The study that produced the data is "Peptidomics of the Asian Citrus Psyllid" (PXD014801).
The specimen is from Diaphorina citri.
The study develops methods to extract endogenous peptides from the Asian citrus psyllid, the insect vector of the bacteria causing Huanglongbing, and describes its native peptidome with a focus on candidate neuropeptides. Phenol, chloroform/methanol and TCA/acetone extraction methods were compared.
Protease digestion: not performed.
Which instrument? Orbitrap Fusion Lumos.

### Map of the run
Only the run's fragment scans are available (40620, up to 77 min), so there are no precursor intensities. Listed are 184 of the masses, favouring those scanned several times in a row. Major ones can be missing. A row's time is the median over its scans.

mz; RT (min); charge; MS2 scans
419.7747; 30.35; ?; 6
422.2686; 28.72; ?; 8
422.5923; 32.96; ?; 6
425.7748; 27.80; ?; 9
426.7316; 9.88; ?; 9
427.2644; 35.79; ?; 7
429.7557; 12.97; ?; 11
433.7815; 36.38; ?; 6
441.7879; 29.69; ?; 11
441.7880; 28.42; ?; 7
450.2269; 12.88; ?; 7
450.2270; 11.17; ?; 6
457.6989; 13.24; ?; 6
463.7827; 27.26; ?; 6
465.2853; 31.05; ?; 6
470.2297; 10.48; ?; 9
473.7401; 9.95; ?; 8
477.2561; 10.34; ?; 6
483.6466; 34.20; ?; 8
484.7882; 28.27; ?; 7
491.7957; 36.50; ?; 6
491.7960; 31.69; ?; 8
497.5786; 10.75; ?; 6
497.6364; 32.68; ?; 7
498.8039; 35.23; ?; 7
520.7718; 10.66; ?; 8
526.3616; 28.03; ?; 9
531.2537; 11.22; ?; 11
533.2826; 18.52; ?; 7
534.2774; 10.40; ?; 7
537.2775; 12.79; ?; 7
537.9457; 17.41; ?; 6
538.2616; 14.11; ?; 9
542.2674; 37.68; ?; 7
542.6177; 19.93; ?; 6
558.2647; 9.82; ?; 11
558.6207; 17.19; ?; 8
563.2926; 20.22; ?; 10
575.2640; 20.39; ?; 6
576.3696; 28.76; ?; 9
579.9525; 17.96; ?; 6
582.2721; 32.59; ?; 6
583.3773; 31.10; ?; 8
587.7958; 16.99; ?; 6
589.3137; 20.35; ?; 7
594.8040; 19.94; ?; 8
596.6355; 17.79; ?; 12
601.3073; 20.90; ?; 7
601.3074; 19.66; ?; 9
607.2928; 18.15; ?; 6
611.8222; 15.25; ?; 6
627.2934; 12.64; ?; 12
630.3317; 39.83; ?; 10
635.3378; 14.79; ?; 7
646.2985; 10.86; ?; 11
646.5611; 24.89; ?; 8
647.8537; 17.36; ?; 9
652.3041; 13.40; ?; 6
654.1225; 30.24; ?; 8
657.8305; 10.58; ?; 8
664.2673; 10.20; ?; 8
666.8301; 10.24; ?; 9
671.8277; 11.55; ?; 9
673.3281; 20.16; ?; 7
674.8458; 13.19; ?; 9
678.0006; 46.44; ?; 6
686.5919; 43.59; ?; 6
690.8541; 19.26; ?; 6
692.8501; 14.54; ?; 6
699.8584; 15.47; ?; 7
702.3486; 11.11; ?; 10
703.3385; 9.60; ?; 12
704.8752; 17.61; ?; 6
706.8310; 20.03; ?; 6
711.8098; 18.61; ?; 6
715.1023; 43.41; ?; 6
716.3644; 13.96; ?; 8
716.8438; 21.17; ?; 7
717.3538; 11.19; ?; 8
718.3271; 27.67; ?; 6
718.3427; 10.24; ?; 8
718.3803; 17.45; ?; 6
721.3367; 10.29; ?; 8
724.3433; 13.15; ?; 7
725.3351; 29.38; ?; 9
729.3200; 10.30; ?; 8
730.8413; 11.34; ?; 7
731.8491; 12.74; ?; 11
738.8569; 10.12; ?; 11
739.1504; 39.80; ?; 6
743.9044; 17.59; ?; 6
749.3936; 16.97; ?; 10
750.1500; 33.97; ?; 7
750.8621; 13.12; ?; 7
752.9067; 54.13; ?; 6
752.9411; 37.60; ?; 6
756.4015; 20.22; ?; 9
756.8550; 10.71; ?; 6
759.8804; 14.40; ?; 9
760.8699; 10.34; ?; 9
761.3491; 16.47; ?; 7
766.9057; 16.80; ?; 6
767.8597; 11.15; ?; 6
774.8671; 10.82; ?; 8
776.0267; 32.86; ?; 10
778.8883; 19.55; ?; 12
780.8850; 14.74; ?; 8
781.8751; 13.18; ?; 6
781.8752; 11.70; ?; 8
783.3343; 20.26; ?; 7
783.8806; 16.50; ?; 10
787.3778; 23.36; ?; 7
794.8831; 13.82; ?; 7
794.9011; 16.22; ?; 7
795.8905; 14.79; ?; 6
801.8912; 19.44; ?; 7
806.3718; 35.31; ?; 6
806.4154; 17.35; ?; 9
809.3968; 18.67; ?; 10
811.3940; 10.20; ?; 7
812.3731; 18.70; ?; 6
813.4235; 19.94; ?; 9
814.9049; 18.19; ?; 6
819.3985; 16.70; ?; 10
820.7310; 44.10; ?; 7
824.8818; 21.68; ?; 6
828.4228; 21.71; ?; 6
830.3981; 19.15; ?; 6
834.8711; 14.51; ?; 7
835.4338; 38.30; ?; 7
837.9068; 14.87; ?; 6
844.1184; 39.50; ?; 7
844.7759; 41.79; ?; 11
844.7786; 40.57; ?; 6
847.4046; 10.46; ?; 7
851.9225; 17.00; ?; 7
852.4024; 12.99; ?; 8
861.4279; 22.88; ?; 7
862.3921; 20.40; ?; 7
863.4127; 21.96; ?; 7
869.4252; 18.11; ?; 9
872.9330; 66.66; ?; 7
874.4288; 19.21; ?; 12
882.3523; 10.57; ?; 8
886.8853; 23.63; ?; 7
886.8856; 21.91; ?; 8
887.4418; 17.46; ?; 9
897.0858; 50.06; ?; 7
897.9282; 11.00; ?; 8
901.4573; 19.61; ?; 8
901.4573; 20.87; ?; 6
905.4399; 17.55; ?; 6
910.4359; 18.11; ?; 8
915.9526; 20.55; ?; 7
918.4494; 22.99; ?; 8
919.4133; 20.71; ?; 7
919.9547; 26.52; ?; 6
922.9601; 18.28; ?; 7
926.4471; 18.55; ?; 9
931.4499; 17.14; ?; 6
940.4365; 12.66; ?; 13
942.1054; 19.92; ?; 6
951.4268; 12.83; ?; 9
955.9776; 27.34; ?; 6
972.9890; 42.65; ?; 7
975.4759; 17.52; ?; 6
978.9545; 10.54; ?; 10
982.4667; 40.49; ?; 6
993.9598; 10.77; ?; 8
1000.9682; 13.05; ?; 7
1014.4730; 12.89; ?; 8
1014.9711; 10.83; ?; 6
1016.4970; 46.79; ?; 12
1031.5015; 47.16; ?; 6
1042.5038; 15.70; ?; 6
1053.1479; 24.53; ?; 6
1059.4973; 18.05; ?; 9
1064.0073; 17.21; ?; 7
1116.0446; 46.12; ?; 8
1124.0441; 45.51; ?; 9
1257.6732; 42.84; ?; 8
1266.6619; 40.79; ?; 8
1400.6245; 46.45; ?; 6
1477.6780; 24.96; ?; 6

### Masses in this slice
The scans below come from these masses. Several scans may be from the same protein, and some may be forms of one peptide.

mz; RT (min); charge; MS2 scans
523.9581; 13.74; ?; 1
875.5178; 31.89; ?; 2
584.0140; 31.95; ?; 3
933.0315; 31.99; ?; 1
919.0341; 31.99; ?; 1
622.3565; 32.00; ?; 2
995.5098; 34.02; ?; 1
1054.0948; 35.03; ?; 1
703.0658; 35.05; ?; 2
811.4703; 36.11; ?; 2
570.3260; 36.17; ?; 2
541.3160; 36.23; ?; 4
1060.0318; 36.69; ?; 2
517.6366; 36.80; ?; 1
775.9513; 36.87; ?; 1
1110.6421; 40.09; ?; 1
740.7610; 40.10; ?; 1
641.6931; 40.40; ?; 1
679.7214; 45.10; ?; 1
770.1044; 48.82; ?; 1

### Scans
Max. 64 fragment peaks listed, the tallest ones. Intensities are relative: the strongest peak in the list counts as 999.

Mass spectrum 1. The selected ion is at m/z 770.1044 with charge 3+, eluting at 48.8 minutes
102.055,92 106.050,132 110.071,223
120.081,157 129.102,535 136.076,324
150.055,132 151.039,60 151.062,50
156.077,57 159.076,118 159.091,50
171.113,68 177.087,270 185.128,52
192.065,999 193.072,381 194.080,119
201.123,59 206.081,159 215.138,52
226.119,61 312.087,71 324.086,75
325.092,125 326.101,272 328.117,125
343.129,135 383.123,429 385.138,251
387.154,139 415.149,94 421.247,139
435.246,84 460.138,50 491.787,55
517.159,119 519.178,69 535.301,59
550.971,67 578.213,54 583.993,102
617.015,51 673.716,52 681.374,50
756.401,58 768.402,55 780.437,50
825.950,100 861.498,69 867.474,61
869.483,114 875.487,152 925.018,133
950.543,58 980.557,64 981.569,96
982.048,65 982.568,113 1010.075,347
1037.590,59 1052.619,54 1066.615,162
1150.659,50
Identified fragments:
| m/z | ion |
|---|---|
| 106.05 | y1+ +S |
| 177.09 | y2+ +A |
| 756.40 | b7+ |
| 869.48 | b8+ +I |
| 435.25 | b8++ |
| 982.57 | b9+ +I |
| 491.79 | b9++ |
| 535.30 | b10++ +S |
| 825.95 | b15++ |
| 875.49 | b16++ +V |
| 925.02 | b17++ +V |
| 981.57 | b18++ +L |
| 1010.08 | b19++ +G |
| 1066.62 | b20++ +L |
| 159.08 | y2-H2O+ |
| 681.37 | internal PFSLHV |
| 102.06 | imm E |
| 110.07 | imm H |
| 120.08 | imm F |
Possible sequences:
#1 ANKKENAIISPFSLHVVLGLAS	99%
Protein: Serine protease inhibitor 3/4 isoform X1 (LOC103518206, A0A3Q0JCE8)

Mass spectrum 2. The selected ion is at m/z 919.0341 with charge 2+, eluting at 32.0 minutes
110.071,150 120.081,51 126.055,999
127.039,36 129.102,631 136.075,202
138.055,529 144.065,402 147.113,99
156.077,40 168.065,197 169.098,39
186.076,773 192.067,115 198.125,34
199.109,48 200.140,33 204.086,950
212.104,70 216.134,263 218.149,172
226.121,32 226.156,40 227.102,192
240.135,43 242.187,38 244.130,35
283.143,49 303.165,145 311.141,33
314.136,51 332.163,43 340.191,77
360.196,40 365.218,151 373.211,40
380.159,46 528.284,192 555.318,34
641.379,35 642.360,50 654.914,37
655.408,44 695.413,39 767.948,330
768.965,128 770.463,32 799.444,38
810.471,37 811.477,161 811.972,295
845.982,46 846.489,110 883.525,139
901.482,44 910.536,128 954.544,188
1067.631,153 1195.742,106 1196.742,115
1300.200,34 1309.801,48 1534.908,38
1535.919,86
Identified fragments:
| m/z | ion |
|---|---|
| 147.11 | y1+ +K |
| 218.15 | y2+ +A |
| 365.22 | y3+ +F |
| 528.28 | y4+ +Y |
| 1067.63 | y9+ |
| 1195.74 | y10+ +K |
| 654.91 | y11++ +L |
| 1534.91 | y13+ +PE |
| 767.95 | y13++ |
| 811.48 | y14++ +S |
| 216.13 | b2+ +SK |
| 303.17 | b3+ +S |
| 883.53 | b8+ |
| 954.54 | b9+ +A |
| 1309.80 | b12+ +NKI |
| 655.41 | b12++ |
| 810.47 | b14++ +YF |
| 845.98 | b15++ +A |
| 129.10 | y1-H2O+ |
| 200.14 | y2-H2O+ |
| 198.13 | b2-H2O+ |
| 199.11 | b2-NH3+ |
| 910.54 | p-NH3++ |
| 314.14 | internal SPE |
| 340.19 | internal PEL |
| 120.08 | imm F |
| 136.08 | imm Y |
| 1196.74 | y10+ iso1 |
Possible sequences:
#1 SKSPELKIANKIYFAK	99%
Protein: Serine protease inhibitor 3/4 isoform X1 (LOC103518206, A0A3Q0JCE8)

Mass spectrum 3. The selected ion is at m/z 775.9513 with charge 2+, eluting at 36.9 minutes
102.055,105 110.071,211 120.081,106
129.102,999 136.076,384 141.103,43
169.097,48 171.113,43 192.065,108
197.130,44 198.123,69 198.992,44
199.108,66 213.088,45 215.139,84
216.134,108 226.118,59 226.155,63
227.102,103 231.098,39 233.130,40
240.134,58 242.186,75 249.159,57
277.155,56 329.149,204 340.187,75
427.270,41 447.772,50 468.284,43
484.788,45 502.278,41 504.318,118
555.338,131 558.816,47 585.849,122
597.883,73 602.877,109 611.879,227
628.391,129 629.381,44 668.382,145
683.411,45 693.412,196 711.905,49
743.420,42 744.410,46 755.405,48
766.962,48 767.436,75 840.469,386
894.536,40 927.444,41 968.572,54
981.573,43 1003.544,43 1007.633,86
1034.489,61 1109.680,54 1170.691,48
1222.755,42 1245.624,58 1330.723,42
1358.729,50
Identified fragments:
| m/z | ion |
|---|---|
| 329.15 | y2+ +YF |
| 755.41 | y6+ |
| 668.38 | y11++ |
| 711.91 | y12++ +S |
| 216.13 | b2+ +KS |
| 683.41 | b6+ |
| 981.57 | b9+ +IAN |
| 1109.68 | b10+ +K |
| 555.34 | b10++ |
| 1222.76 | b11+ +I |
| 611.88 | b11++ |
| 693.41 | b12++ +Y |
| 198.12 | b2-H2O+ |
| 199.11 | b2-NH3+ |
| 602.88 | b11-H2O++ |
| 767.44 | p-NH3++ |
| 340.19 | internal PEL |
| 427.27 | internal KIAN |
| 468.28 | internal PELK |
| 102.06 | imm E |
| 120.08 | imm F |
| 136.08 | imm Y |
Possible sequences:
#1 KSPELKIANKIYF	99%
Protein: Serine protease inhibitor 3/4 isoform X1 (LOC103518206, A0A3Q0JCE8)

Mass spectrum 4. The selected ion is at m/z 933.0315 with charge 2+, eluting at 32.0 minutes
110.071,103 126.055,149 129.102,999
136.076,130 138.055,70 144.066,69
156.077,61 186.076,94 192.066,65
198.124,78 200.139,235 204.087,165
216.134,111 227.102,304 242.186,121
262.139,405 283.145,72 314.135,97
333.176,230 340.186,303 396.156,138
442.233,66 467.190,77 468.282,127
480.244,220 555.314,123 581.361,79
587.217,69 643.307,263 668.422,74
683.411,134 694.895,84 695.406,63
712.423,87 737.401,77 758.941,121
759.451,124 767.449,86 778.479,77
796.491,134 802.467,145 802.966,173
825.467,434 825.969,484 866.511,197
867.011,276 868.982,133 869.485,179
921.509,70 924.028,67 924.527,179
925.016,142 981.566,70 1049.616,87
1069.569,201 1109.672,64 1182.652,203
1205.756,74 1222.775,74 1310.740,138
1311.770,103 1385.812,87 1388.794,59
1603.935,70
Relative to scan 3, this peptide measures about 314.16 Da heavier. The peaks in common include scan 3's b2+, b6+, b9+ and b10+. Moved by the same mass, divided by the ion's charge: scan 3's y2+ to 643.31 (y5+ here), y6+ to 1069.57 (y9+ here), y11++ to 825.47 (y14++ here), y12++ to 868.98 (y15++ here).
Identified fragments:
| m/z | ion |
|---|---|
| 262.14 | y2+ +KD |
| 333.18 | y3+ +A |
| 480.24 | y4+ +F |
| 643.31 | y5+ +Y |
| 1069.57 | y9+ |
| 1182.65 | y10+ +I |
| 1310.74 | y11+ +K |
| 712.42 | y12++ +L |
| 825.47 | y14++ +PE |
| 868.98 | y15++ +S |
| 216.13 | b2+ +KS |
| 442.23 | b4+ +PE |
| 555.31 | b5+ +L |
| 683.41 | b6+ +K |
| 796.49 | b7+ +I |
| 981.57 | b9+ +AN |
| 1109.67 | b10+ +K |
| 1385.81 | b12+ +IY |
| 1603.94 | b14+ +FA |
| 802.47 | b14++ |
| 866.51 | b15++ +K |
| 198.12 | b2-H2O+ |
| 778.48 | b7-H2O+ |
| 924.03 | p-H2O++ |
| 924.53 | p-NH3++ |
| 200.14 | internal AK |
| 227.10 | internal PE |
| 242.19 | internal LK |
| 314.14 | internal SPE |
| 340.19 | internal PEL |
| 468.28 | internal PELK |
| 136.08 | imm Y |
| 802.97 | b14++ iso1 |
| 825.97 | y14++ iso1 |
| 867.01 | b15++ iso1 |
| 869.49 | y15++ iso1 |
Possible sequences:
#1 KSPELKIANKIYFAKD	99%
Protein: Serine protease inhibitor 3/4 isoform X1 (LOC103518206, A0A3Q0JCE8)

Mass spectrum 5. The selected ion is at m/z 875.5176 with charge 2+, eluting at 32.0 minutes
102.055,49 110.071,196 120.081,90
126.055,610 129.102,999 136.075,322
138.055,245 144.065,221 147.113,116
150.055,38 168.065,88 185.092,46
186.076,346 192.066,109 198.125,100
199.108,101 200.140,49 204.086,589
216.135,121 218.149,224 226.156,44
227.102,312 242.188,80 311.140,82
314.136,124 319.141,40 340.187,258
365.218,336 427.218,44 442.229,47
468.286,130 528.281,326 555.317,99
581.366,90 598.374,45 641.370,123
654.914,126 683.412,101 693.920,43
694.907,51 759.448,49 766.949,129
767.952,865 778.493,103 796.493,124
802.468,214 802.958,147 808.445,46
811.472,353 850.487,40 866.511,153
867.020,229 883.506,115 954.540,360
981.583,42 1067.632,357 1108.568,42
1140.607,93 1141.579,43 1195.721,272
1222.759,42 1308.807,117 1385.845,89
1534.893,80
Compared with scan 2, the neutral mass is about 87.03 Da lighter. Recurring here: scan 2's y3+, y4+, y9+, y10+, y11++, y13+, y13++ and y14++. Shifted by that mass, divided by the ion's charge: scan 2's b3+ to 216.14 (b2+ here), b8+ to 796.49 (b7+ here), b12+ to 1222.76 (b11+ here), b14++ to 766.95 (b13++ here), b15++ to 802.47 (b14++ here).
Identified fragments:
| m/z | ion |
|---|---|
| 147.11 | y1+ +K |
| 218.15 | y2+ +A |
| 365.22 | y3+ +F |
| 528.28 | y4+ +Y |
| 641.37 | y5+ +I |
| 883.51 | y7+ +NK |
| 954.54 | y8+ +A |
| 1067.63 | y9+ +I |
| 1195.72 | y10+ +K |
| 598.37 | y10++ |
| 1308.81 | y11+ +L |
| 654.91 | y11++ |
| 1534.89 | y13+ +PE |
| 767.95 | y13++ |
| 811.47 | y14++ +S |
| 216.14 | b2+ +KS |
| 442.23 | b4+ +PE |
| 555.32 | b5+ +L |
| 683.41 | b6+ +K |
| 796.49 | b7+ +I |
| 981.58 | b9+ +AN |
| 1222.76 | b11+ +KI |
| 766.95 | b13++ +YF |
| 802.47 | b14++ +A |
| 129.10 | y1-H2O+ |
| 200.14 | y2-H2O+ |
| 759.45 | y13-NH3++ |
| 802.96 | y14-NH3++ |
| 198.13 | b2-H2O+ |
| 199.11 | b2-NH3+ |
| 778.49 | b7-H2O+ |
| 850.49 | b8-NH3+ |
| 866.51 | p-H2O++ |
| 867.02 | p-NH3++ |
| 185.09 | internal SP |
| 227.10 | internal PE |
| 242.19 | internal LK |
| 311.14 | internal YF |
| 314.14 | internal SPE |
| 340.19 | internal PEL |
| 427.22 | internal SPEL |
| 468.29 | internal PELK |
| 581.37 | internal PELKI |
| 102.06 | imm E |
| 120.08 | imm F |
| 136.08 | imm Y |
Possible sequences:
#1 KSPELKIANKIYFAK	99%
Protein: Serine protease inhibitor 3/4 isoform X1 (LOC103518206, A0A3Q0JCE8)

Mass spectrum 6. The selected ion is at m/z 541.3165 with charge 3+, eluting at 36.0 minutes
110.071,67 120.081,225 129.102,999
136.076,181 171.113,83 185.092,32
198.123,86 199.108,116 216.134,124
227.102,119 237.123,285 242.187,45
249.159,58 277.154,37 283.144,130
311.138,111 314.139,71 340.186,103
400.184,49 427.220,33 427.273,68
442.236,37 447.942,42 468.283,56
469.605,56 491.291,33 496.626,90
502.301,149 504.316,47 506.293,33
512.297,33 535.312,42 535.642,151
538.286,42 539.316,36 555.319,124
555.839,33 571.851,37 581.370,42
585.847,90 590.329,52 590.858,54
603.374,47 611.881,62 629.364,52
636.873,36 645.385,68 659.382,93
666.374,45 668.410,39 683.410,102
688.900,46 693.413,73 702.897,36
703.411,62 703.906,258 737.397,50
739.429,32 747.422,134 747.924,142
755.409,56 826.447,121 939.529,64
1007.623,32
Compared with scan 3, the neutral mass is about 71.04 Da heavier. Shared peaks include that scan's b2+, b6+, b11++ and b12++. Moved by the same mass, divided by the ion's charge: scan 3's y2+ to 400.18 (y3+ here), y6+ to 826.45 (y7+ here), y11++ to 703.91 (y12++ here), y12++ to 747.42 (y13++ here).
Identified fragments:
| m/z | ion |
|---|---|
| 237.12 | y2+ +FA |
| 400.18 | y3+ +Y |
| 755.41 | y6+ +NKI |
| 826.45 | y7+ +A |
| 939.53 | y8+ +I |
| 590.86 | y10++ +LK |
| 703.91 | y12++ +PE |
| 469.61 | y12+++ |
| 747.42 | y13++ +S |
| 216.13 | b2+ +KS |
| 555.32 | b5+ +PEL |
| 683.41 | b6+ +K |
| 491.29 | b9++ +IAN |
| 611.88 | b11++ +KI |
| 693.41 | b12++ +Y |
| 198.12 | b2-H2O+ |
| 199.11 | b2-NH3+ |
| 538.29 | b5-NH3+ |
| 535.31 | p-H2O+++ |
| 535.64 | p-NH3+++ |
| 185.09 | internal SP |
| 227.10 | internal PE |
| 242.19 | internal LK |
| 249.16 | internal IY-CO |
| 277.15 | internal IY |
| 283.14 | internal YF-CO |
| 311.14 | internal YF |
| 340.19 | internal PEL |
| 427.22 | internal SPEL |
| 468.28 | internal PELK |
| 581.37 | internal PELKI |
| 120.08 | imm F |
| 136.08 | imm Y |
| 747.92 | y13++ iso1 |
Possible sequences:
#1 KSPELKIANKIYFA	99%
Protein: Serine protease inhibitor 3/4 isoform X1 (LOC103518206, A0A3Q0JCE8)

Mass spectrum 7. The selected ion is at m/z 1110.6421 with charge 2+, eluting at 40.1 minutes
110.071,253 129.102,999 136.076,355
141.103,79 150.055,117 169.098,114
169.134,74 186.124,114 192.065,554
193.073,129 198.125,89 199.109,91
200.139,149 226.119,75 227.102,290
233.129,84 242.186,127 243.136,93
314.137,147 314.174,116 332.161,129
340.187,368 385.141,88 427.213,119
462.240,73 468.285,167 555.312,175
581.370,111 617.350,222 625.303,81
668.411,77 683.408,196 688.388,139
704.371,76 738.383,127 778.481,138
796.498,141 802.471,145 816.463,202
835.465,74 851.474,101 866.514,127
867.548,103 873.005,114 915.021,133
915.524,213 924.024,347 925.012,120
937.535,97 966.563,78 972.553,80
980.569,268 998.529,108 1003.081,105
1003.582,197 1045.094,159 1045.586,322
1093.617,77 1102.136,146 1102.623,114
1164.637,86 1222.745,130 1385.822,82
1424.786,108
Relative to scan 4, the neutral mass is about 355.22 Da heavier. Recurring here: scan 4's b5+, b6+, b7+, b12+, b14++ and b15++. Shifted by that mass: that scan's y2+ to 617.35 (y5+ here), y3+ to 688.39 (y6+ here), y4+ to 835.47 (y7+ here), y5+ to 998.53 (y8+ here), y9+ to 1424.79 (y12+ here).
Identified fragments:
| m/z | ion |
|---|---|
| 617.35 | y5+ |
| 688.39 | y6+ +A |
| 835.47 | y7+ +F |
| 998.53 | y8+ +Y |
| 1424.79 | y12+ |
| 1003.08 | y17++ |
| 555.31 | b5+ |
| 683.41 | b6+ +K |
| 796.50 | b7+ +I |
| 1222.75 | b11+ |
| 1385.82 | b12+ +Y |
| 802.47 | b14++ +FA |
| 866.51 | b15++ +K |
| 924.02 | b16++ +D |
| 980.57 | b17++ +I |
| 1045.09 | b18++ +E |
| 243.14 | y2-H2O+ |
| 704.37 | y12-NH3++ |
| 198.13 | b2-H2O+ |
| 199.11 | b2-NH3+ |
| 778.48 | b7-H2O+ |
| 915.02 | b16-H2O++ |
| 915.52 | b16-NH3++ |
| 1102.14 | p-NH3++ |
| 314.14 | internal SPE |
| 340.19 | internal PEL |
| 462.24 | internal FAKD |
| 468.29 | internal PELK |
| 581.37 | internal PELKI |
| 136.08 | imm Y |
| 1003.58 | y17++ iso1 |
| 1045.59 | b18++ iso1 |
Possible sequences:
#1 KSPELKIANKIYFAKDIEL	90%
Protein: Serine protease inhibitor 3/4 isoform X1 (LOC103518206, A0A3Q0JCE8)

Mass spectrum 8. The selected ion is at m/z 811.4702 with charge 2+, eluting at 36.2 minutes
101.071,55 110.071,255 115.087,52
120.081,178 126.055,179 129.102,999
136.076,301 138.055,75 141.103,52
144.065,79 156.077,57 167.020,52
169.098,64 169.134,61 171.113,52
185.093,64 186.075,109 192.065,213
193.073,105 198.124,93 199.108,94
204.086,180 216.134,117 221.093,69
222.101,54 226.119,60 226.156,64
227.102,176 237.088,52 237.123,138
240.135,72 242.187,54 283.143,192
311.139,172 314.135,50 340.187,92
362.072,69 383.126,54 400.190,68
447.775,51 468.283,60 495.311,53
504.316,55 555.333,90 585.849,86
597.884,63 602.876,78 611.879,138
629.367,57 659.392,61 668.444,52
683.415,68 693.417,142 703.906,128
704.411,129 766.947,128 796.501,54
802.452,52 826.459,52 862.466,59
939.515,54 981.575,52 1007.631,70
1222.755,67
Same neutral mass as scan 6, at another charge and at about the same time. Recurring here: scan 6's b6+, b11++, b12++, y2+, y3+, y7+, y8+ and y12++.
Identified fragments:
| m/z | ion |
|---|---|
| 237.12 | y2+ +FA |
| 400.19 | y3+ +Y |
| 826.46 | y7+ |
| 939.52 | y8+ +I |
| 703.91 | y12++ |
| 216.13 | b2+ +KS |
| 683.42 | b6+ |
| 796.50 | b7+ +I |
| 981.58 | b9+ +AN |
| 555.33 | b10++ +K |
| 1222.76 | b11+ +I |
| 611.88 | b11++ |
| 693.42 | b12++ +Y |
| 766.95 | b13++ +F |
| 198.12 | b2-H2O+ |
| 199.11 | b2-NH3+ |
| 602.88 | b11-H2O++ |
| 802.45 | p-H2O++ |
| 314.14 | internal SPE |
| 340.19 | internal PEL |
| 468.28 | internal PELK |
| 120.08 | imm F |
| 136.08 | imm Y |
| 704.41 | y12++ iso1 |
Possible sequences:
#1 KSPELKIANKIYFA	99%
Protein: Serine protease inhibitor 3/4 isoform X1 (LOC103518206, A0A3Q0JCE8)

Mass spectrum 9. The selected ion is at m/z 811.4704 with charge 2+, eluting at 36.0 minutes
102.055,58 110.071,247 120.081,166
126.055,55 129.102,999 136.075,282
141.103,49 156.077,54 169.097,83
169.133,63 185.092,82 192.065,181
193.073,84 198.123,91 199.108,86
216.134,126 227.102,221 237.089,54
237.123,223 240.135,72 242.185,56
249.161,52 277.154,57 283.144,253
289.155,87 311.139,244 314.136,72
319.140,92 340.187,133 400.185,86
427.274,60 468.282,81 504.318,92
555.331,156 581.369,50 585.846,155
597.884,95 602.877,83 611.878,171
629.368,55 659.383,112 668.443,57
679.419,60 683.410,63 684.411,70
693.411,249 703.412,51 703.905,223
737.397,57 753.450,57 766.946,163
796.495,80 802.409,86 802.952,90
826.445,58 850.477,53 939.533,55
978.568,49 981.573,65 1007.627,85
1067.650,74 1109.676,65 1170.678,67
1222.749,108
The same precursor as scan 8 and at about the same time. The peaks in common include scan 8's b11++, b12++, b13++, y2+, y3+, y7+, y8+ and y12++.
Identified fragments:
| m/z | ion |
|---|---|
| 237.12 | y2+ +FA |
| 400.19 | y3+ +Y |
| 826.45 | y7+ |
| 939.53 | y8+ +I |
| 703.91 | y12++ |
| 216.13 | b2+ +KS |
| 683.41 | b6+ |
| 796.50 | b7+ +I |
| 981.57 | b9+ +AN |
| 1109.68 | b10+ +K |
| 1222.75 | b11+ +I |
| 611.88 | b11++ |
| 693.41 | b12++ +Y |
| 766.95 | b13++ +F |
| 198.12 | b2-H2O+ |
| 199.11 | b2-NH3+ |
| 602.88 | b11-H2O++ |
| 684.41 | b12-H2O++ |
| 802.95 | p-NH3++ |
| 314.14 | internal SPE |
| 340.19 | internal PEL |
| 468.28 | internal PELK |
| 581.37 | internal PELKI |
| 102.06 | imm E |
| 120.08 | imm F |
| 136.08 | imm Y |
Possible sequences:
#1 KSPELKIANKIYFA	99%
Protein: Serine protease inhibitor 3/4 isoform X1 (LOC103518206, A0A3Q0JCE8)

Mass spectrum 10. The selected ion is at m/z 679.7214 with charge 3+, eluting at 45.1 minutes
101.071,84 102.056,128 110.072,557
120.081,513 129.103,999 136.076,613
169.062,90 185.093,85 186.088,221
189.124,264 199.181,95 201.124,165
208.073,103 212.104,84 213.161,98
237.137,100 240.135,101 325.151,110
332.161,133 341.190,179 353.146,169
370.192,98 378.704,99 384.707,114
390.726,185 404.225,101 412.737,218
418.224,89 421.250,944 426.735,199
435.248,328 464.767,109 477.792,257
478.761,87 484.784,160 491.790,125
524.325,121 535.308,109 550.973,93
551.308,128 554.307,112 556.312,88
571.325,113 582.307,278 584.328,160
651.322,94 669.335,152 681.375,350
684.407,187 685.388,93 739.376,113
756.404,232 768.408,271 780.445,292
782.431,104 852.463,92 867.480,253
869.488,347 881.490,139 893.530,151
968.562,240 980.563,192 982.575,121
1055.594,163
Compared with scan 1, this peptide measures about 271.15 Da lighter. Shared peaks include that scan's b7+, b8+, b8++, b9+, b9++ and b10++.
Identified fragments:
| m/z | ion |
|---|---|
| 189.12 | y2+ +LG |
| 524.33 | y5+ +HVV |
| 968.56 | y9+ |
| 484.78 | y9++ |
| 1055.59 | y10+ +S |
| 186.09 | b2+ +AN |
| 571.33 | b5+ +KKE |
| 756.40 | b7+ +NA |
| 378.70 | b7++ |
| 869.49 | b8+ +I |
| 435.25 | b8++ |
| 982.58 | b9+ +I |
| 491.79 | b9++ |
| 535.31 | b10++ +S |
| 169.06 | b2-NH3+ |
| 739.38 | b7-NH3+ |
| 370.19 | b7-NH3++ |
| 852.46 | b8-NH3+ |
| 426.74 | b8-NH3++ |
| 332.16 | internal SPF |
| 582.31 | internal PFSLH |
| 681.38 | internal PFSLHV |
| 102.06 | imm E |
| 110.07 | imm H |
| 120.08 | imm F |
Possible sequences:
#1 ANKKENAIISPFSLHVVLG	90%
Protein: Serine protease inhibitor 3/4 isoform X1 (LOC103518206, A0A3Q0JCE8)

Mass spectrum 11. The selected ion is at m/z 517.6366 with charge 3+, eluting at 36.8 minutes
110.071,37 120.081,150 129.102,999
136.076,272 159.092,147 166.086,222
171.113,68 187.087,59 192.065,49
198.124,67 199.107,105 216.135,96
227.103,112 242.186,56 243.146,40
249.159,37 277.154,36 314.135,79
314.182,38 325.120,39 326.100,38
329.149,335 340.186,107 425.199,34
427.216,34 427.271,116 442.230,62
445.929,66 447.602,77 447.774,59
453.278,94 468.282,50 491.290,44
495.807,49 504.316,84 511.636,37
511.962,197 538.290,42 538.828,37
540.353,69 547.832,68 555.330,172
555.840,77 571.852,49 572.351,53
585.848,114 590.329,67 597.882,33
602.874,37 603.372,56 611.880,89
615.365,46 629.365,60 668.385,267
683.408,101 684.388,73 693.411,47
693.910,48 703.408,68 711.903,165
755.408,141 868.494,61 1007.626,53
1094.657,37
The same neutral mass as scan 3, at another charge and at about the same time. The peaks in common include that scan's b2+, b6+, b11++, b12++, y2+, y6+, y11++ and y12++.
Identified fragments:
| m/z | ion |
|---|---|
| 166.09 | y1+ +F |
| 329.15 | y2+ +Y |
| 755.41 | y6+ |
| 868.49 | y7+ +I |
| 668.39 | y11++ |
| 445.93 | y11+++ |
| 711.90 | y12++ +S |
| 216.14 | b2+ +KS |
| 442.23 | b4+ +PE |
| 683.41 | b6+ +LK |
| 491.29 | b9++ +IAN |
| 611.88 | b11++ +KI |
| 693.41 | b12++ +Y |
| 277.15 | y4-NH3++ |
| 198.12 | b2-H2O+ |
| 199.11 | b2-NH3+ |
| 425.20 | b4-NH3+ |
| 538.29 | b5-NH3+ |
| 602.87 | b11-H2O++ |
| 603.37 | b11-NH3++ |
| 511.64 | p-H2O+++ |
| 511.96 | p-NH3+++ |
| 227.10 | internal PE |
| 242.19 | internal LK |
| 243.15 | internal NK |
| 314.14 | internal SPE |
| 314.18 | internal ANK |
| 340.19 | internal PEL |
| 427.22 | internal SPEL |
| 468.28 | internal PELK |
| 120.08 | imm F |
| 136.08 | imm Y |
| 693.91 | b12++ iso1 |
Possible sequences:
#1 KSPELKIANKIYF	95%
Protein: Serine protease inhibitor 3/4 isoform X1 (LOC103518206, A0A3Q0JCE8)

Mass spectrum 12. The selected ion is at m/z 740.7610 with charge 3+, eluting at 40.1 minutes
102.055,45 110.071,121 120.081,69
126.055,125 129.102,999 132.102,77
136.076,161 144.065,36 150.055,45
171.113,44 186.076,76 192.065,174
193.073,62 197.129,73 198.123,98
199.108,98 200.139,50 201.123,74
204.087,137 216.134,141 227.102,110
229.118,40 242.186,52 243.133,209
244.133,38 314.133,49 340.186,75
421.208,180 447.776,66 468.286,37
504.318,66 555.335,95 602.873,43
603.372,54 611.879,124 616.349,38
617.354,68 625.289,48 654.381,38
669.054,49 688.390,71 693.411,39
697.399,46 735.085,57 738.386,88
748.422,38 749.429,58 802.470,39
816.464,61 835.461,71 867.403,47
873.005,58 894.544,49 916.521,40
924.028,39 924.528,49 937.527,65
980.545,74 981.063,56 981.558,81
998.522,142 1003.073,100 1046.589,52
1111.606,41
Same neutral mass as scan 7, at another charge and at about the same time. Recurring here: scan 7's b14++, b16++, y5+, y6+, y7+, y8+ and y17++.
Identified fragments:
| m/z | ion |
|---|---|
| 132.10 | y1+ +L |
| 617.35 | y5+ |
| 688.39 | y6+ +A |
| 835.46 | y7+ +F |
| 998.52 | y8+ +Y |
| 1111.61 | y9+ +I |
| 1003.07 | y17++ |
| 669.05 | y17+++ |
| 1046.59 | y18++ +S |
| 216.13 | b2+ +KS |
| 555.34 | b10++ |
| 611.88 | b11++ +I |
| 693.41 | b12++ +Y |
| 802.47 | b14++ +FA |
| 924.03 | b16++ +KD |
| 243.13 | y2-H2O+ |
| 198.12 | b2-H2O+ |
| 199.11 | b2-NH3+ |
| 602.87 | b11-H2O++ |
| 603.37 | b11-NH3++ |
| 735.09 | p-NH3+++ |
| 314.13 | internal SPE |
| 340.19 | internal PEL |
| 468.29 | internal PELK |
| 102.06 | imm E |
| 120.08 | imm F |
| 136.08 | imm Y |
| 924.53 | b16++ iso1 |
Possible sequences:
#1 KSPELKIANKIYFAKDIEL	99%
Protein: Serine protease inhibitor 3/4 isoform X1 (LOC103518206, A0A3Q0JCE8)

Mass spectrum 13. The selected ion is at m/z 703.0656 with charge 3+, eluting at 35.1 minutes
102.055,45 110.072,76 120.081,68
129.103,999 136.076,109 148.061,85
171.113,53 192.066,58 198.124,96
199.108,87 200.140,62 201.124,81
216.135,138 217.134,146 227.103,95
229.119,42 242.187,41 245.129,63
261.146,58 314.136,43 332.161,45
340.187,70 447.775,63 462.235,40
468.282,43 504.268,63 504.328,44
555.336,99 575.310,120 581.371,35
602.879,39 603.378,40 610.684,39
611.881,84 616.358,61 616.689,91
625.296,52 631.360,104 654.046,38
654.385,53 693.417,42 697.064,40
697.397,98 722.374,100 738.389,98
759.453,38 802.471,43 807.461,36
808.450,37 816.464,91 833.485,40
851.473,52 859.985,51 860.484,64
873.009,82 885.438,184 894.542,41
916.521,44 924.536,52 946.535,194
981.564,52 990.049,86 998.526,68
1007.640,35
Compared with scan 12, this peptide measures about 113.09 Da lighter. Shared peaks include that scan's b2+, b10++, b11++, b12++ and b14++. Shifted by that mass: scan 12's y5+ to 504.27 (y4+ here), y6+ to 575.31 (y5+ here), y7+ to 722.37 (y6+ here), y8+ to 885.44 (y7+ here), y9+ to 998.53 (y8+ here).
Identified fragments:
| m/z | ion |
|---|---|
| 148.06 | y1+ +E |
| 261.15 | y2+ +I |
| 504.27 | y4+ +KD |
| 575.31 | y5+ +A |
| 722.37 | y6+ +F |
| 885.44 | y7+ +Y |
| 998.53 | y8+ +I |
| 833.49 | y14++ |
| 946.54 | y16++ +PE |
| 631.36 | y16+++ |
| 990.05 | y17++ +S |
| 216.14 | b2+ +KS |
| 981.56 | b9+ |
| 555.34 | b10++ +K |
| 611.88 | b11++ +I |
| 693.42 | b12++ +Y |
| 802.47 | b14++ +FA |
| 198.12 | b2-H2O+ |
| 199.11 | b2-NH3+ |
| 602.88 | b11-H2O++ |
| 697.06 | p-H2O+++ |
| 697.40 | p-NH3+++ |
| 314.14 | internal SPE |
| 340.19 | internal PEL |
| 462.24 | internal FAKD |
| 468.28 | internal PELK |
| 581.37 | internal PELKI |
| 102.06 | imm E |
| 120.08 | imm F |
| 136.08 | imm Y |
| 603.38 | b11-H2O++ iso1 |
Possible sequences:
#1 KSPELKIANKIYFAKDIE	99%
Protein: Serine protease inhibitor 3/4 isoform X1 (LOC103518206, A0A3Q0JCE8)

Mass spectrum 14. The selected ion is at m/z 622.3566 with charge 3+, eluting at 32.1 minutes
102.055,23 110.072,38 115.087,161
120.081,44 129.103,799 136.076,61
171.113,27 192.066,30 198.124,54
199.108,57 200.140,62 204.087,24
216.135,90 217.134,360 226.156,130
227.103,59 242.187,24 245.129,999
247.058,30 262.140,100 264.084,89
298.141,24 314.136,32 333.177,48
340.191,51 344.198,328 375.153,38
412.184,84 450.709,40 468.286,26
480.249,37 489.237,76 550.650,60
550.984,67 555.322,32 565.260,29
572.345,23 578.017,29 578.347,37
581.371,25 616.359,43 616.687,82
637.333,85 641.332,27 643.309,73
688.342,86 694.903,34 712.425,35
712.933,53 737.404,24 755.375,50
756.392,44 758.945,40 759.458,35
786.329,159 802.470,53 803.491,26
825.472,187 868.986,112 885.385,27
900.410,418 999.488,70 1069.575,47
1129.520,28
The same neutral mass as scan 4, at another charge and at about the same time. Shared peaks include scan 4's y2+, y3+, y4+, y5+, y9+, y12++, y14++ and y15++.
Identified fragments:
| m/z | ion |
|---|---|
| 262.14 | y2+ +KD |
| 333.18 | y3+ +A |
| 480.25 | y4+ +F |
| 643.31 | y5+ +Y |
| 756.39 | y6+ +I |
| 1069.58 | y9+ +ANK |
| 712.43 | y12++ +LKI |
| 825.47 | y14++ +PE |
| 550.65 | y14+++ |
| 868.99 | y15++ +S |
| 216.14 | b2+ +KS |
| 555.32 | b5+ +PEL |
| 802.47 | b14++ |
| 198.12 | b2-H2O+ |
| 199.11 | b2-NH3+ |
| 616.36 | p-H2O+++ |
| 616.69 | p-NH3+++ |
| 102.06 | imm E |
| 120.08 | imm F |
| 136.08 | imm Y |
| 550.98 | y14+++ iso1 |
| 712.93 | y12++ iso1 |
Possible sequences:
#1 KSPELKIANKIYFAKD	99%
Protein: Serine protease inhibitor 3/4 isoform X1 (LOC103518206, A0A3Q0JCE8)

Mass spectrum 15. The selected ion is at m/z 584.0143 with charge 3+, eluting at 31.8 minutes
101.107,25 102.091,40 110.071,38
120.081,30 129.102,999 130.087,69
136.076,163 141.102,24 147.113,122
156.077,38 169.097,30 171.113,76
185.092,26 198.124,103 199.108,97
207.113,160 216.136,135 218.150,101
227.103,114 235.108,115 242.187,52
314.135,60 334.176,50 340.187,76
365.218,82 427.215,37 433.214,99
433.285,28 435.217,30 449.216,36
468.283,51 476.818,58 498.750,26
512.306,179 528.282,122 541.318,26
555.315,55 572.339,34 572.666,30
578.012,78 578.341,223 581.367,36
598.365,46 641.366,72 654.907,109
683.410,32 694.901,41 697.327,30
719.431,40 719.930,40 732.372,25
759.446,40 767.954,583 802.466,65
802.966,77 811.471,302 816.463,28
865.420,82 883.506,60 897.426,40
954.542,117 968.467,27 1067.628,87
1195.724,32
The same neutral mass as scan 5, at another charge and at about the same time. The peaks in common include scan 5's y7+, y8+, y9+, y10+, y10++, y11++, y13++ and y14++.
Identified fragments:
| m/z | ion |
|---|---|
| 147.11 | y1+ +K |
| 218.15 | y2+ +A |
| 365.22 | y3+ +F |
| 528.28 | y4+ +Y |
| 641.37 | y5+ +I |
| 883.51 | y7+ +NK |
| 954.54 | y8+ +A |
| 1067.63 | y9+ +I |
| 1195.72 | y10+ +K |
| 598.37 | y10++ |
| 654.91 | y11++ +L |
| 719.43 | y12++ +E |
| 767.95 | y13++ +P |
| 512.31 | y13+++ |
| 811.47 | y14++ +S |
| 541.32 | y14+++ |
| 216.14 | b2+ +KS |
| 555.32 | b5+ +PEL |
| 683.41 | b6+ +K |
| 802.47 | b14++ |
| 129.10 | y1-H2O+ |
| 130.09 | y1-NH3+ |
| 759.45 | y13-NH3++ |
| 198.12 | b2-H2O+ |
| 199.11 | b2-NH3+ |
| 101.11 | a1+ |
| 578.01 | p-H2O+++ |
| 578.34 | p-NH3+++ |
| 185.09 | internal SP |
| 227.10 | internal PE |
| 242.19 | internal LK |
| 314.14 | internal SPE |
| 340.19 | internal PEL |
| 468.28 | internal PELK |
| 581.37 | internal PELKI |
| 120.08 | imm F |
| 136.08 | imm Y |
| 719.93 | y12++ iso1 |
| 802.97 | b14++ iso1 |
Possible sequences:
#1 KSPELKIANKIYFAK	99%
Protein: Serine protease inhibitor 3/4 isoform X1 (LOC103518206, A0A3Q0JCE8)

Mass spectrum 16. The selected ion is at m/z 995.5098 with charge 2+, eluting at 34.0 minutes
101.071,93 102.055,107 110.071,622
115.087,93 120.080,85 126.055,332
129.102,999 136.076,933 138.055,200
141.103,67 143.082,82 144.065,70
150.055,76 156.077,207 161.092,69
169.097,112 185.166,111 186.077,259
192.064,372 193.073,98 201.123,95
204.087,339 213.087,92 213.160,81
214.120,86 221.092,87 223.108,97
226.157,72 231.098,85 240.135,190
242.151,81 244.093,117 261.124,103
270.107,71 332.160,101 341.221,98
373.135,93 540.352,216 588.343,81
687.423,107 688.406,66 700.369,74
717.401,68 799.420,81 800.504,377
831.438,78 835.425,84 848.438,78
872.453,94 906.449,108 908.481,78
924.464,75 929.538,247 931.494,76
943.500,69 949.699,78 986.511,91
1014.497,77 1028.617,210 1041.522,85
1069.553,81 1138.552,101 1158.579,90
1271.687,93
Identified fragments:
| m/z | ion |
|---|---|
| 161.09 | y2+ +AA |
| 213.16 | b2+ +VI |
| 341.22 | b3+ +Q |
| 540.35 | b5+ +KA |
| 687.42 | b6+ +F |
| 800.50 | b7+ +I |
| 1028.62 | b9+ +EV |
| 143.08 | y2-H2O+ |
| 214.12 | y3-H2O+ |
| 835.43 | b15-H2O++ |
| 185.17 | a2+ |
| 986.51 | p-H2O++ |
| 373.14 | internal NEE |
| 101.07 | imm Q |
| 102.06 | imm E |
| 120.08 | imm F |
Possible sequences:
#1 VIQKAFIEVNEEGTEAAAA	99%
Protein: Serine protease inhibitor 3/4 isoform X1 (LOC103518206, A0A3Q0JCE8)

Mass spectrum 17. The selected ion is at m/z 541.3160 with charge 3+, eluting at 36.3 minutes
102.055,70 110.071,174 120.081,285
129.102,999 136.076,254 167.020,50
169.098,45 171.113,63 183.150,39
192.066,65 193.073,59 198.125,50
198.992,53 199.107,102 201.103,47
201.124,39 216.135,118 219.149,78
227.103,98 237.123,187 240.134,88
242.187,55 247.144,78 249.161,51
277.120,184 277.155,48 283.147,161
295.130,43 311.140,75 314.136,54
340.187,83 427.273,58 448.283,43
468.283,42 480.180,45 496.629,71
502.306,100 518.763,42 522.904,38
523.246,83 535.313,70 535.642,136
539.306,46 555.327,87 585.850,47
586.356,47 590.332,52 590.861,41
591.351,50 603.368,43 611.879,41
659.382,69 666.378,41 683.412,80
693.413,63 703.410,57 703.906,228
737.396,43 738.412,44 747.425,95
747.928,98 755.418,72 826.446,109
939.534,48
The same neutral mass as scan 9, at another charge and at about the same time. The peaks in common include scan 9's b2+, b6+, b11++, b12++, y2+, y7+, y8+ and y12++.
Identified fragments:
| m/z | ion |
|---|---|
| 237.12 | y2+ +FA |
| 755.42 | y6+ |
| 826.45 | y7+ +A |
| 939.53 | y8+ +I |
| 590.86 | y10++ +LK |
| 703.91 | y12++ +PE |
| 747.43 | y13++ +S |
| 216.14 | b2+ +KS |
| 683.41 | b6+ |
| 611.88 | b11++ |
| 693.41 | b12++ +Y |
| 738.41 | y13-H2O++ |
| 198.13 | b2-H2O+ |
| 199.11 | b2-NH3+ |
| 666.38 | b6-NH3+ |
| 603.37 | b11-NH3++ |
| 535.31 | p-H2O+++ |
| 535.64 | p-NH3+++ |
| 314.14 | internal SPE |
| 340.19 | internal PEL |
| 468.28 | internal PELK |
| 102.06 | imm E |
| 120.08 | imm F |
| 136.08 | imm Y |
| 747.93 | y13++ iso1 |
Possible sequences:
#1 KSPELKIANKIYFA	99%
Protein: Serine protease inhibitor 3/4 isoform X1 (LOC103518206, A0A3Q0JCE8)

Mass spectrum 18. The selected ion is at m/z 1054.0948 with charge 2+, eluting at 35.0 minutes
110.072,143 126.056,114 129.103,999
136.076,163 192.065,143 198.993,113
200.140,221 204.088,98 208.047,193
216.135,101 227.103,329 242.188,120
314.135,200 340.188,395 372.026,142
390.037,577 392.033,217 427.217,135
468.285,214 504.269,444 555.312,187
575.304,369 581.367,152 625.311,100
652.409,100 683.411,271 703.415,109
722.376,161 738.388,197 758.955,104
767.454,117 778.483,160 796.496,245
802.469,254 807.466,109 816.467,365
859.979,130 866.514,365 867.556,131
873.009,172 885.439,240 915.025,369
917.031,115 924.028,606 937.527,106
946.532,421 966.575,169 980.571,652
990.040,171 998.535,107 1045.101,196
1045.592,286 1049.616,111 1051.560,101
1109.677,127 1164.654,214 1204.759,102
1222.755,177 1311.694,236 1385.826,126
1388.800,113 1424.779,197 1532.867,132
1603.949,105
The same neutral mass as scan 13, at another charge and at about the same time. Recurring here: scan 13's b14++, y4+, y5+, y6+, y7+, y8+, y16++ and y17++.
Identified fragments:
| m/z | ion |
|---|---|
| 504.27 | y4+ |
| 575.30 | y5+ +A |
| 722.38 | y6+ +F |
| 885.44 | y7+ +Y |
| 998.54 | y8+ +I |
| 1311.69 | y11+ +ANK |
| 1424.78 | y12+ +I |
| 946.53 | y16++ |
| 990.04 | y17++ +S |
| 216.14 | b2+ +KS |
| 555.31 | b5+ +PEL |
| 683.41 | b6+ +K |
| 796.50 | b7+ +I |
| 1109.68 | b10+ +ANK |
| 1222.76 | b11+ +I |
| 1385.83 | b12+ +Y |
| 802.47 | b14++ +FA |
| 866.51 | b15++ +K |
| 924.03 | b16++ +D |
| 980.57 | b17++ +I |
| 937.53 | y16-H2O++ |
| 778.48 | b7-H2O+ |
| 1204.76 | b11-H2O+ |
| 915.03 | b16-H2O++ |
| 1045.10 | p-H2O++ |
| 1045.59 | p-NH3++ |
| 200.14 | internal AK |
| 227.10 | internal PE |
| 242.19 | internal LK |
| 314.14 | internal SPE |
| 340.19 | internal PEL |
| 427.22 | internal SPEL |
| 468.29 | internal PELK |
| 581.37 | internal PELKI |
| 652.41 | internal PELKIA |
| 136.08 | imm Y |
Possible sequences:
#1 KSPELKIANKIYFAKDIE	99%
Protein: Serine protease inhibitor 3/4 isoform X1 (LOC103518206, A0A3Q0JCE8)

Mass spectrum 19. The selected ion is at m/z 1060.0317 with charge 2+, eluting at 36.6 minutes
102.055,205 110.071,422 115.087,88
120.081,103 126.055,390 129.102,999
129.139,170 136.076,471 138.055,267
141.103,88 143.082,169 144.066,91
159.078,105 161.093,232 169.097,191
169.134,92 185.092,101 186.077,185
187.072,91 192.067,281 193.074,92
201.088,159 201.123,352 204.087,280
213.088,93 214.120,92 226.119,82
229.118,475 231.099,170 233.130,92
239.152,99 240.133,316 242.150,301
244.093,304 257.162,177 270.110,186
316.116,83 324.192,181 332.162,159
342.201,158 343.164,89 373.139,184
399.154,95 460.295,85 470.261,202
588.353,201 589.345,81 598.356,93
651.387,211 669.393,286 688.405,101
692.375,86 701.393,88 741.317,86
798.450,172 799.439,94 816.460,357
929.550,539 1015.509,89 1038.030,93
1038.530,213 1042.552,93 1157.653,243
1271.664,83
Relative to scan 16, the neutral mass is about 129.04 Da heavier. Recurring here: that scan's y2+. Moved by the same mass: scan 16's b2+ to 342.20 (b3+ here), b3+ to 470.26 (b4+ here), b5+ to 669.39 (b6+ here), b6+ to 816.46 (b7+ here), b7+ to 929.55 (b8+ here).
Identified fragments:
| m/z | ion |
|---|---|
| 161.09 | y2+ +AA |
| 229.12 | b2+ +EV |
| 342.20 | b3+ +I |
| 470.26 | b4+ +Q |
| 598.36 | b5+ +K |
| 669.39 | b6+ +A |
| 816.46 | b7+ +F |
| 929.55 | b8+ +I |
| 1157.65 | b10+ +EV |
| 1015.51 | b19++ |
| 143.08 | y2-H2O+ |
| 214.12 | y3-H2O+ |
| 324.19 | b3-H2O+ |
| 651.39 | b6-H2O+ |
| 798.45 | b7-H2O+ |
| 799.44 | b7-NH3+ |
| 102.06 | a1+ |
| 201.12 | a2+ |
| 316.12 | internal EEG |
| 343.16 | internal EVN |
| 460.30 | internal KAFI |
| 120.08 | imm F |
Possible sequences:
#1 EVIQKAFIEVNEEGTEAAAA	99%
Protein: Serine protease inhibitor 3/4 isoform X1 (LOC103518206, A0A3Q0JCE8)

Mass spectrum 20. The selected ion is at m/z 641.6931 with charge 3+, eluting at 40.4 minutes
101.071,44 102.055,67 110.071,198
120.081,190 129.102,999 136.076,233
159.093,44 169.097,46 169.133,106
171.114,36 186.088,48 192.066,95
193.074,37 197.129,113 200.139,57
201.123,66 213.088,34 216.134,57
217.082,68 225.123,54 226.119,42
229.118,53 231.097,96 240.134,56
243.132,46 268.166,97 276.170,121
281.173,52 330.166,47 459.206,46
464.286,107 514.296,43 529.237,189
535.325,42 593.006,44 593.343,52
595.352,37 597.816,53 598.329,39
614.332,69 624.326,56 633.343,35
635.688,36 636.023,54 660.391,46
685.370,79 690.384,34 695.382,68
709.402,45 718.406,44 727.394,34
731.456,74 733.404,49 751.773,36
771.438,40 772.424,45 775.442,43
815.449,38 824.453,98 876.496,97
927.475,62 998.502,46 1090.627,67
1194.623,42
Identified fragments:
| m/z | ion |
|---|---|
| 876.50 | y7+ |
| 1090.63 | y9+ +TL |
| 595.35 | y10++ +V |
| 709.40 | y12++ +VE |
| 824.45 | y14++ +TE |
| 276.17 | b2+ +FK |
| 217.08 | y2-H2O+ |
| 330.17 | y3-H2O+ |
| 815.45 | y14-H2O++ |
| 635.69 | p-H2O+++ |
| 636.02 | p-NH3+++ |
| 102.06 | imm E |
| 120.08 | imm F |
Possible sequences:
#1 FKTEVEVTLPRFKIES	90%
Protein: Serine protease inhibitor 3/4 isoform X1 (LOC103518206, A0A3Q0JCE8)

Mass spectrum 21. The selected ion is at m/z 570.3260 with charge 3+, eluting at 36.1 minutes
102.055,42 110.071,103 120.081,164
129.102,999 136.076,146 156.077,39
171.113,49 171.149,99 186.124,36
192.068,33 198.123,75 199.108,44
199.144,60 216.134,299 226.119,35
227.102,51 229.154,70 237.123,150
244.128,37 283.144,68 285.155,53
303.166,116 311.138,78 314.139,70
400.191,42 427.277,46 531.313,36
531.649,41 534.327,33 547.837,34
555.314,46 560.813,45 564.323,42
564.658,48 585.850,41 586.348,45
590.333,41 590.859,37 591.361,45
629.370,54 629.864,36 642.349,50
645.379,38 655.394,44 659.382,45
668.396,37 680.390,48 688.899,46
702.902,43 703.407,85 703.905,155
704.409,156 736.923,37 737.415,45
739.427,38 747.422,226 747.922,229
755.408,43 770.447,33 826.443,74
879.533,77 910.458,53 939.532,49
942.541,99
Compared with scan 6, this peptide measures about 87.03 Da heavier. Recurring here: that scan's y2+, y3+, y6+, y7+, y8+, y10++, y12++ and y13++. Shifted by that mass, divided by the ion's charge: scan 6's b2+ to 303.17 (b3+ here), b5+ to 642.35 (b6+ here), b6+ to 770.45 (b7+ here), b11++ to 655.39 (b12++ here), b12++ to 736.92 (b13++ here).
Identified fragments:
| m/z | ion |
|---|---|
| 237.12 | y2+ +FA |
| 400.19 | y3+ +Y |
| 755.41 | y6+ +NKI |
| 826.44 | y7+ +A |
| 939.53 | y8+ +I |
| 590.86 | y10++ +LK |
| 703.91 | y12++ +PE |
| 747.42 | y13++ +S |
| 216.13 | b2+ +SK |
| 303.17 | b3+ +S |
| 642.35 | b6+ +PEL |
| 770.45 | b7+ +K |
| 655.39 | b12++ |
| 736.92 | b13++ +Y |
| 198.12 | b2-H2O+ |
| 199.11 | b2-NH3+ |
| 285.16 | b3-H2O+ |
| 590.33 | b11-NH3++ |
| 564.32 | p-H2O+++ |
| 102.06 | imm E |
| 120.08 | imm F |
| 136.08 | imm Y |
| 564.66 | p-H2O+++ iso1 |
| 591.36 | y10++ iso1 |
| 704.41 | y12++ iso1 |
| 747.92 | y13++ iso1 |
Possible sequences:
#1 SKSPELKIANKIYFA	99%
Protein: Serine protease inhibitor 3/4 isoform X1 (LOC103518206, A0A3Q0JCE8)

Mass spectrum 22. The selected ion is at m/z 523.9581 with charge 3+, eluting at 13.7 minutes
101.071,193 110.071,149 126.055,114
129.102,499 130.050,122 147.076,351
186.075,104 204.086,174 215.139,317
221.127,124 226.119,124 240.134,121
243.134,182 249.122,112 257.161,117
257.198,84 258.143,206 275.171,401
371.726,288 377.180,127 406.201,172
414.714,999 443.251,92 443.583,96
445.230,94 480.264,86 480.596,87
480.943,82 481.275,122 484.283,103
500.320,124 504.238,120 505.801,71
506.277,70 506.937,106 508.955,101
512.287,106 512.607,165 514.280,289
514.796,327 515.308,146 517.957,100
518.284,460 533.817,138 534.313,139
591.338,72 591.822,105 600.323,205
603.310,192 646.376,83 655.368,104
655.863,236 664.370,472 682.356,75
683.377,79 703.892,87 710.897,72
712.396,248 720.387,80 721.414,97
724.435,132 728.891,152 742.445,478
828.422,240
Identified fragments:
| m/z | ion |
|---|---|
| 147.08 | y1+ +Q |
| 504.24 | y4+ +KDN |
| 603.31 | y5+ +V |
| 828.42 | y7+ +PQ |
| 414.71 | y7++ |
| 600.32 | y10++ +KKD |
| 664.37 | y11++ +K |
| 443.25 | y11+++ |
| 728.89 | y12++ +E |
| 243.13 | b2+ +LE |
| 742.45 | b6+ |
| 371.73 | b6++ |
| 484.28 | b8++ +PQ |
| 533.82 | b9++ +V |
| 712.40 | b12++ +KDN |
| 130.05 | y1-NH3+ |
| 406.20 | y7-NH3++ |
| 655.86 | y11-NH3++ |
| 724.44 | b6-H2O+ |
| 646.38 | b11-H2O++ |
| 703.89 | b12-NH3++ |
| 215.14 | a2+ |
| 517.96 | p-H2O+++ |
| 518.28 | p-NH3+++ |
| 226.12 | internal PQ |
| 240.13 | internal EK-H2O |
| 257.20 | internal KK |
| 258.14 | internal EK |
| 500.32 | internal KKKD |
| 682.36 | internal PQVKDN |
| 101.07 | imm Q |
| 443.58 | y11+++ iso1 |
Possible sequences:
#1 LEKKKDPQVKDNQ	99%
Protein: Neprilysin-1-like (LOC103512868, A0A3Q0J0M1)

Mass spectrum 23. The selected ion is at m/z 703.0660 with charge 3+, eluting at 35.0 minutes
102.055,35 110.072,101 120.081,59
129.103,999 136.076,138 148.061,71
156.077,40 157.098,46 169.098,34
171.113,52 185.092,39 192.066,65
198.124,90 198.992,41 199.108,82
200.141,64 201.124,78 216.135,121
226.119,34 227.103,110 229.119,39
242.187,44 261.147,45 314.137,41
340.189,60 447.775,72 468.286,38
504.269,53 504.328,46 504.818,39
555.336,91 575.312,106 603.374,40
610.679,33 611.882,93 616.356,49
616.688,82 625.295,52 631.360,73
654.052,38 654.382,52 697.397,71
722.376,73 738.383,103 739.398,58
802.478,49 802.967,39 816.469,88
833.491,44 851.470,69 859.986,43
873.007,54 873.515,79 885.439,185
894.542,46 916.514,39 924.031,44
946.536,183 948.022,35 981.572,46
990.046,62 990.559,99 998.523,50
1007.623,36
Same neutral mass as scan 18, at another charge and at about the same time. Shared peaks include scan 18's b16++, y4+, y5+, y6+, y7+, y8+, y16++ and y17++.
Identified fragments:
| m/z | ion |
|---|---|
| 148.06 | y1+ +E |
| 261.15 | y2+ +I |
| 504.27 | y4+ +KD |
| 575.31 | y5+ +A |
| 722.38 | y6+ +F |
| 885.44 | y7+ +Y |
| 998.52 | y8+ +I |
| 833.49 | y14++ |
| 946.54 | y16++ +PE |
| 631.36 | y16+++ |
| 990.05 | y17++ +S |
| 216.14 | b2+ +KS |
| 157.10 | b3++ +P |
| 981.57 | b9+ |
| 555.34 | b10++ +K |
| 611.88 | b11++ +I |
| 924.03 | b16++ |
| 198.12 | b2-H2O+ |
| 199.11 | b2-NH3+ |
| 603.37 | b11-NH3++ |
| 697.40 | p-NH3+++ |
| 314.14 | internal SPE |
| 340.19 | internal PEL |
| 468.29 | internal PELK |
| 102.06 | imm E |
| 120.08 | imm F |
| 136.08 | imm Y |
Possible sequences:
#1 KSPELKIANKIYFAKDIE	99%
Protein: Serine protease inhibitor 3/4 isoform X1 (LOC103518206, A0A3Q0JCE8)

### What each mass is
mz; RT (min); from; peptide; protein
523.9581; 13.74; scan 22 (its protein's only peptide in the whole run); LEKKKDPQVKDNQ; Neprilysin-1-like (A0A3Q0J0M1) (rests on one peptide)
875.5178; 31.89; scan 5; KSPELKIANKIYFAK; Serine protease inhibitor 3/4 isoform X1 (A0A3Q0JCE8)
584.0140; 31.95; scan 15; KSPELKIANKIYFAK; Serine protease inhibitor 3/4 isoform X1 (A0A3Q0JCE8)
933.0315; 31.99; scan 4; KSPELKIANKIYFAKD; Serine protease inhibitor 3/4 isoform X1 (A0A3Q0JCE8)
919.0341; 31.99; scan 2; SKSPELKIANKIYFAK; Serine protease inhibitor 3/4 isoform X1 (A0A3Q0JCE8)
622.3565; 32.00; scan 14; KSPELKIANKIYFAKD; Serine protease inhibitor 3/4 isoform X1 (A0A3Q0JCE8)
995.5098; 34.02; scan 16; VIQKAFIEVNEEGTEAAAA; Serine protease inhibitor 3/4 isoform X1 (A0A3Q0JCE8)
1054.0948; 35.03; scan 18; KSPELKIANKIYFAKDIE; Serine protease inhibitor 3/4 isoform X1 (A0A3Q0JCE8)
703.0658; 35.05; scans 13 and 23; KSPELKIANKIYFAKDIE; Serine protease inhibitor 3/4 isoform X1 (A0A3Q0JCE8)
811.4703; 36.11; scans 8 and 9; KSPELKIANKIYFA; Serine protease inhibitor 3/4 isoform X1 (A0A3Q0JCE8)
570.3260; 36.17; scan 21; SKSPELKIANKIYFA; Serine protease inhibitor 3/4 isoform X1 (A0A3Q0JCE8)
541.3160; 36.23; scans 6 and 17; KSPELKIANKIYFA; Serine protease inhibitor 3/4 isoform X1 (A0A3Q0JCE8)
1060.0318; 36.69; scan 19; EVIQKAFIEVNEEGTEAAAA; Serine protease inhibitor 3/4 isoform X1 (A0A3Q0JCE8)
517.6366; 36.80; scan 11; KSPELKIANKIYF; Serine protease inhibitor 3/4 isoform X1 (A0A3Q0JCE8)
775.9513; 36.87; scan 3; KSPELKIANKIYF; Serine protease inhibitor 3/4 isoform X1 (A0A3Q0JCE8)
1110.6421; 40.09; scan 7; KSPELKIANKIYFAKDIEL; Serine protease inhibitor 3/4 isoform X1 (A0A3Q0JCE8)
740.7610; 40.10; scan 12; KSPELKIANKIYFAKDIEL; Serine protease inhibitor 3/4 isoform X1 (A0A3Q0JCE8)
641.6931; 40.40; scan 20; FKTEVEVTLPRFKIES; Serine protease inhibitor 3/4 isoform X1 (A0A3Q0JCE8)
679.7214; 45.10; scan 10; ANKKENAIISPFSLHVVLG; Serine protease inhibitor 3/4 isoform X1 (A0A3Q0JCE8)
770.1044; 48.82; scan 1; ANKKENAIISPFSLHVVLGLAS; Serine protease inhibitor 3/4 isoform X1 (A0A3Q0JCE8)

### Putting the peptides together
- Scans 1, 2, 3, 4, 5, 6, 7, 8, 9, 10, 11, 12, 13, 14, 15, 16, 17, 18, 19, 20, 21 and 23: 13 peptides of Serine protease inhibitor 3/4 isoform X1 (LOC103518206, A0A3Q0JCE8). These scans cover residues 7-28, 63-82, 250-265 and 302-321 of its 390 residues.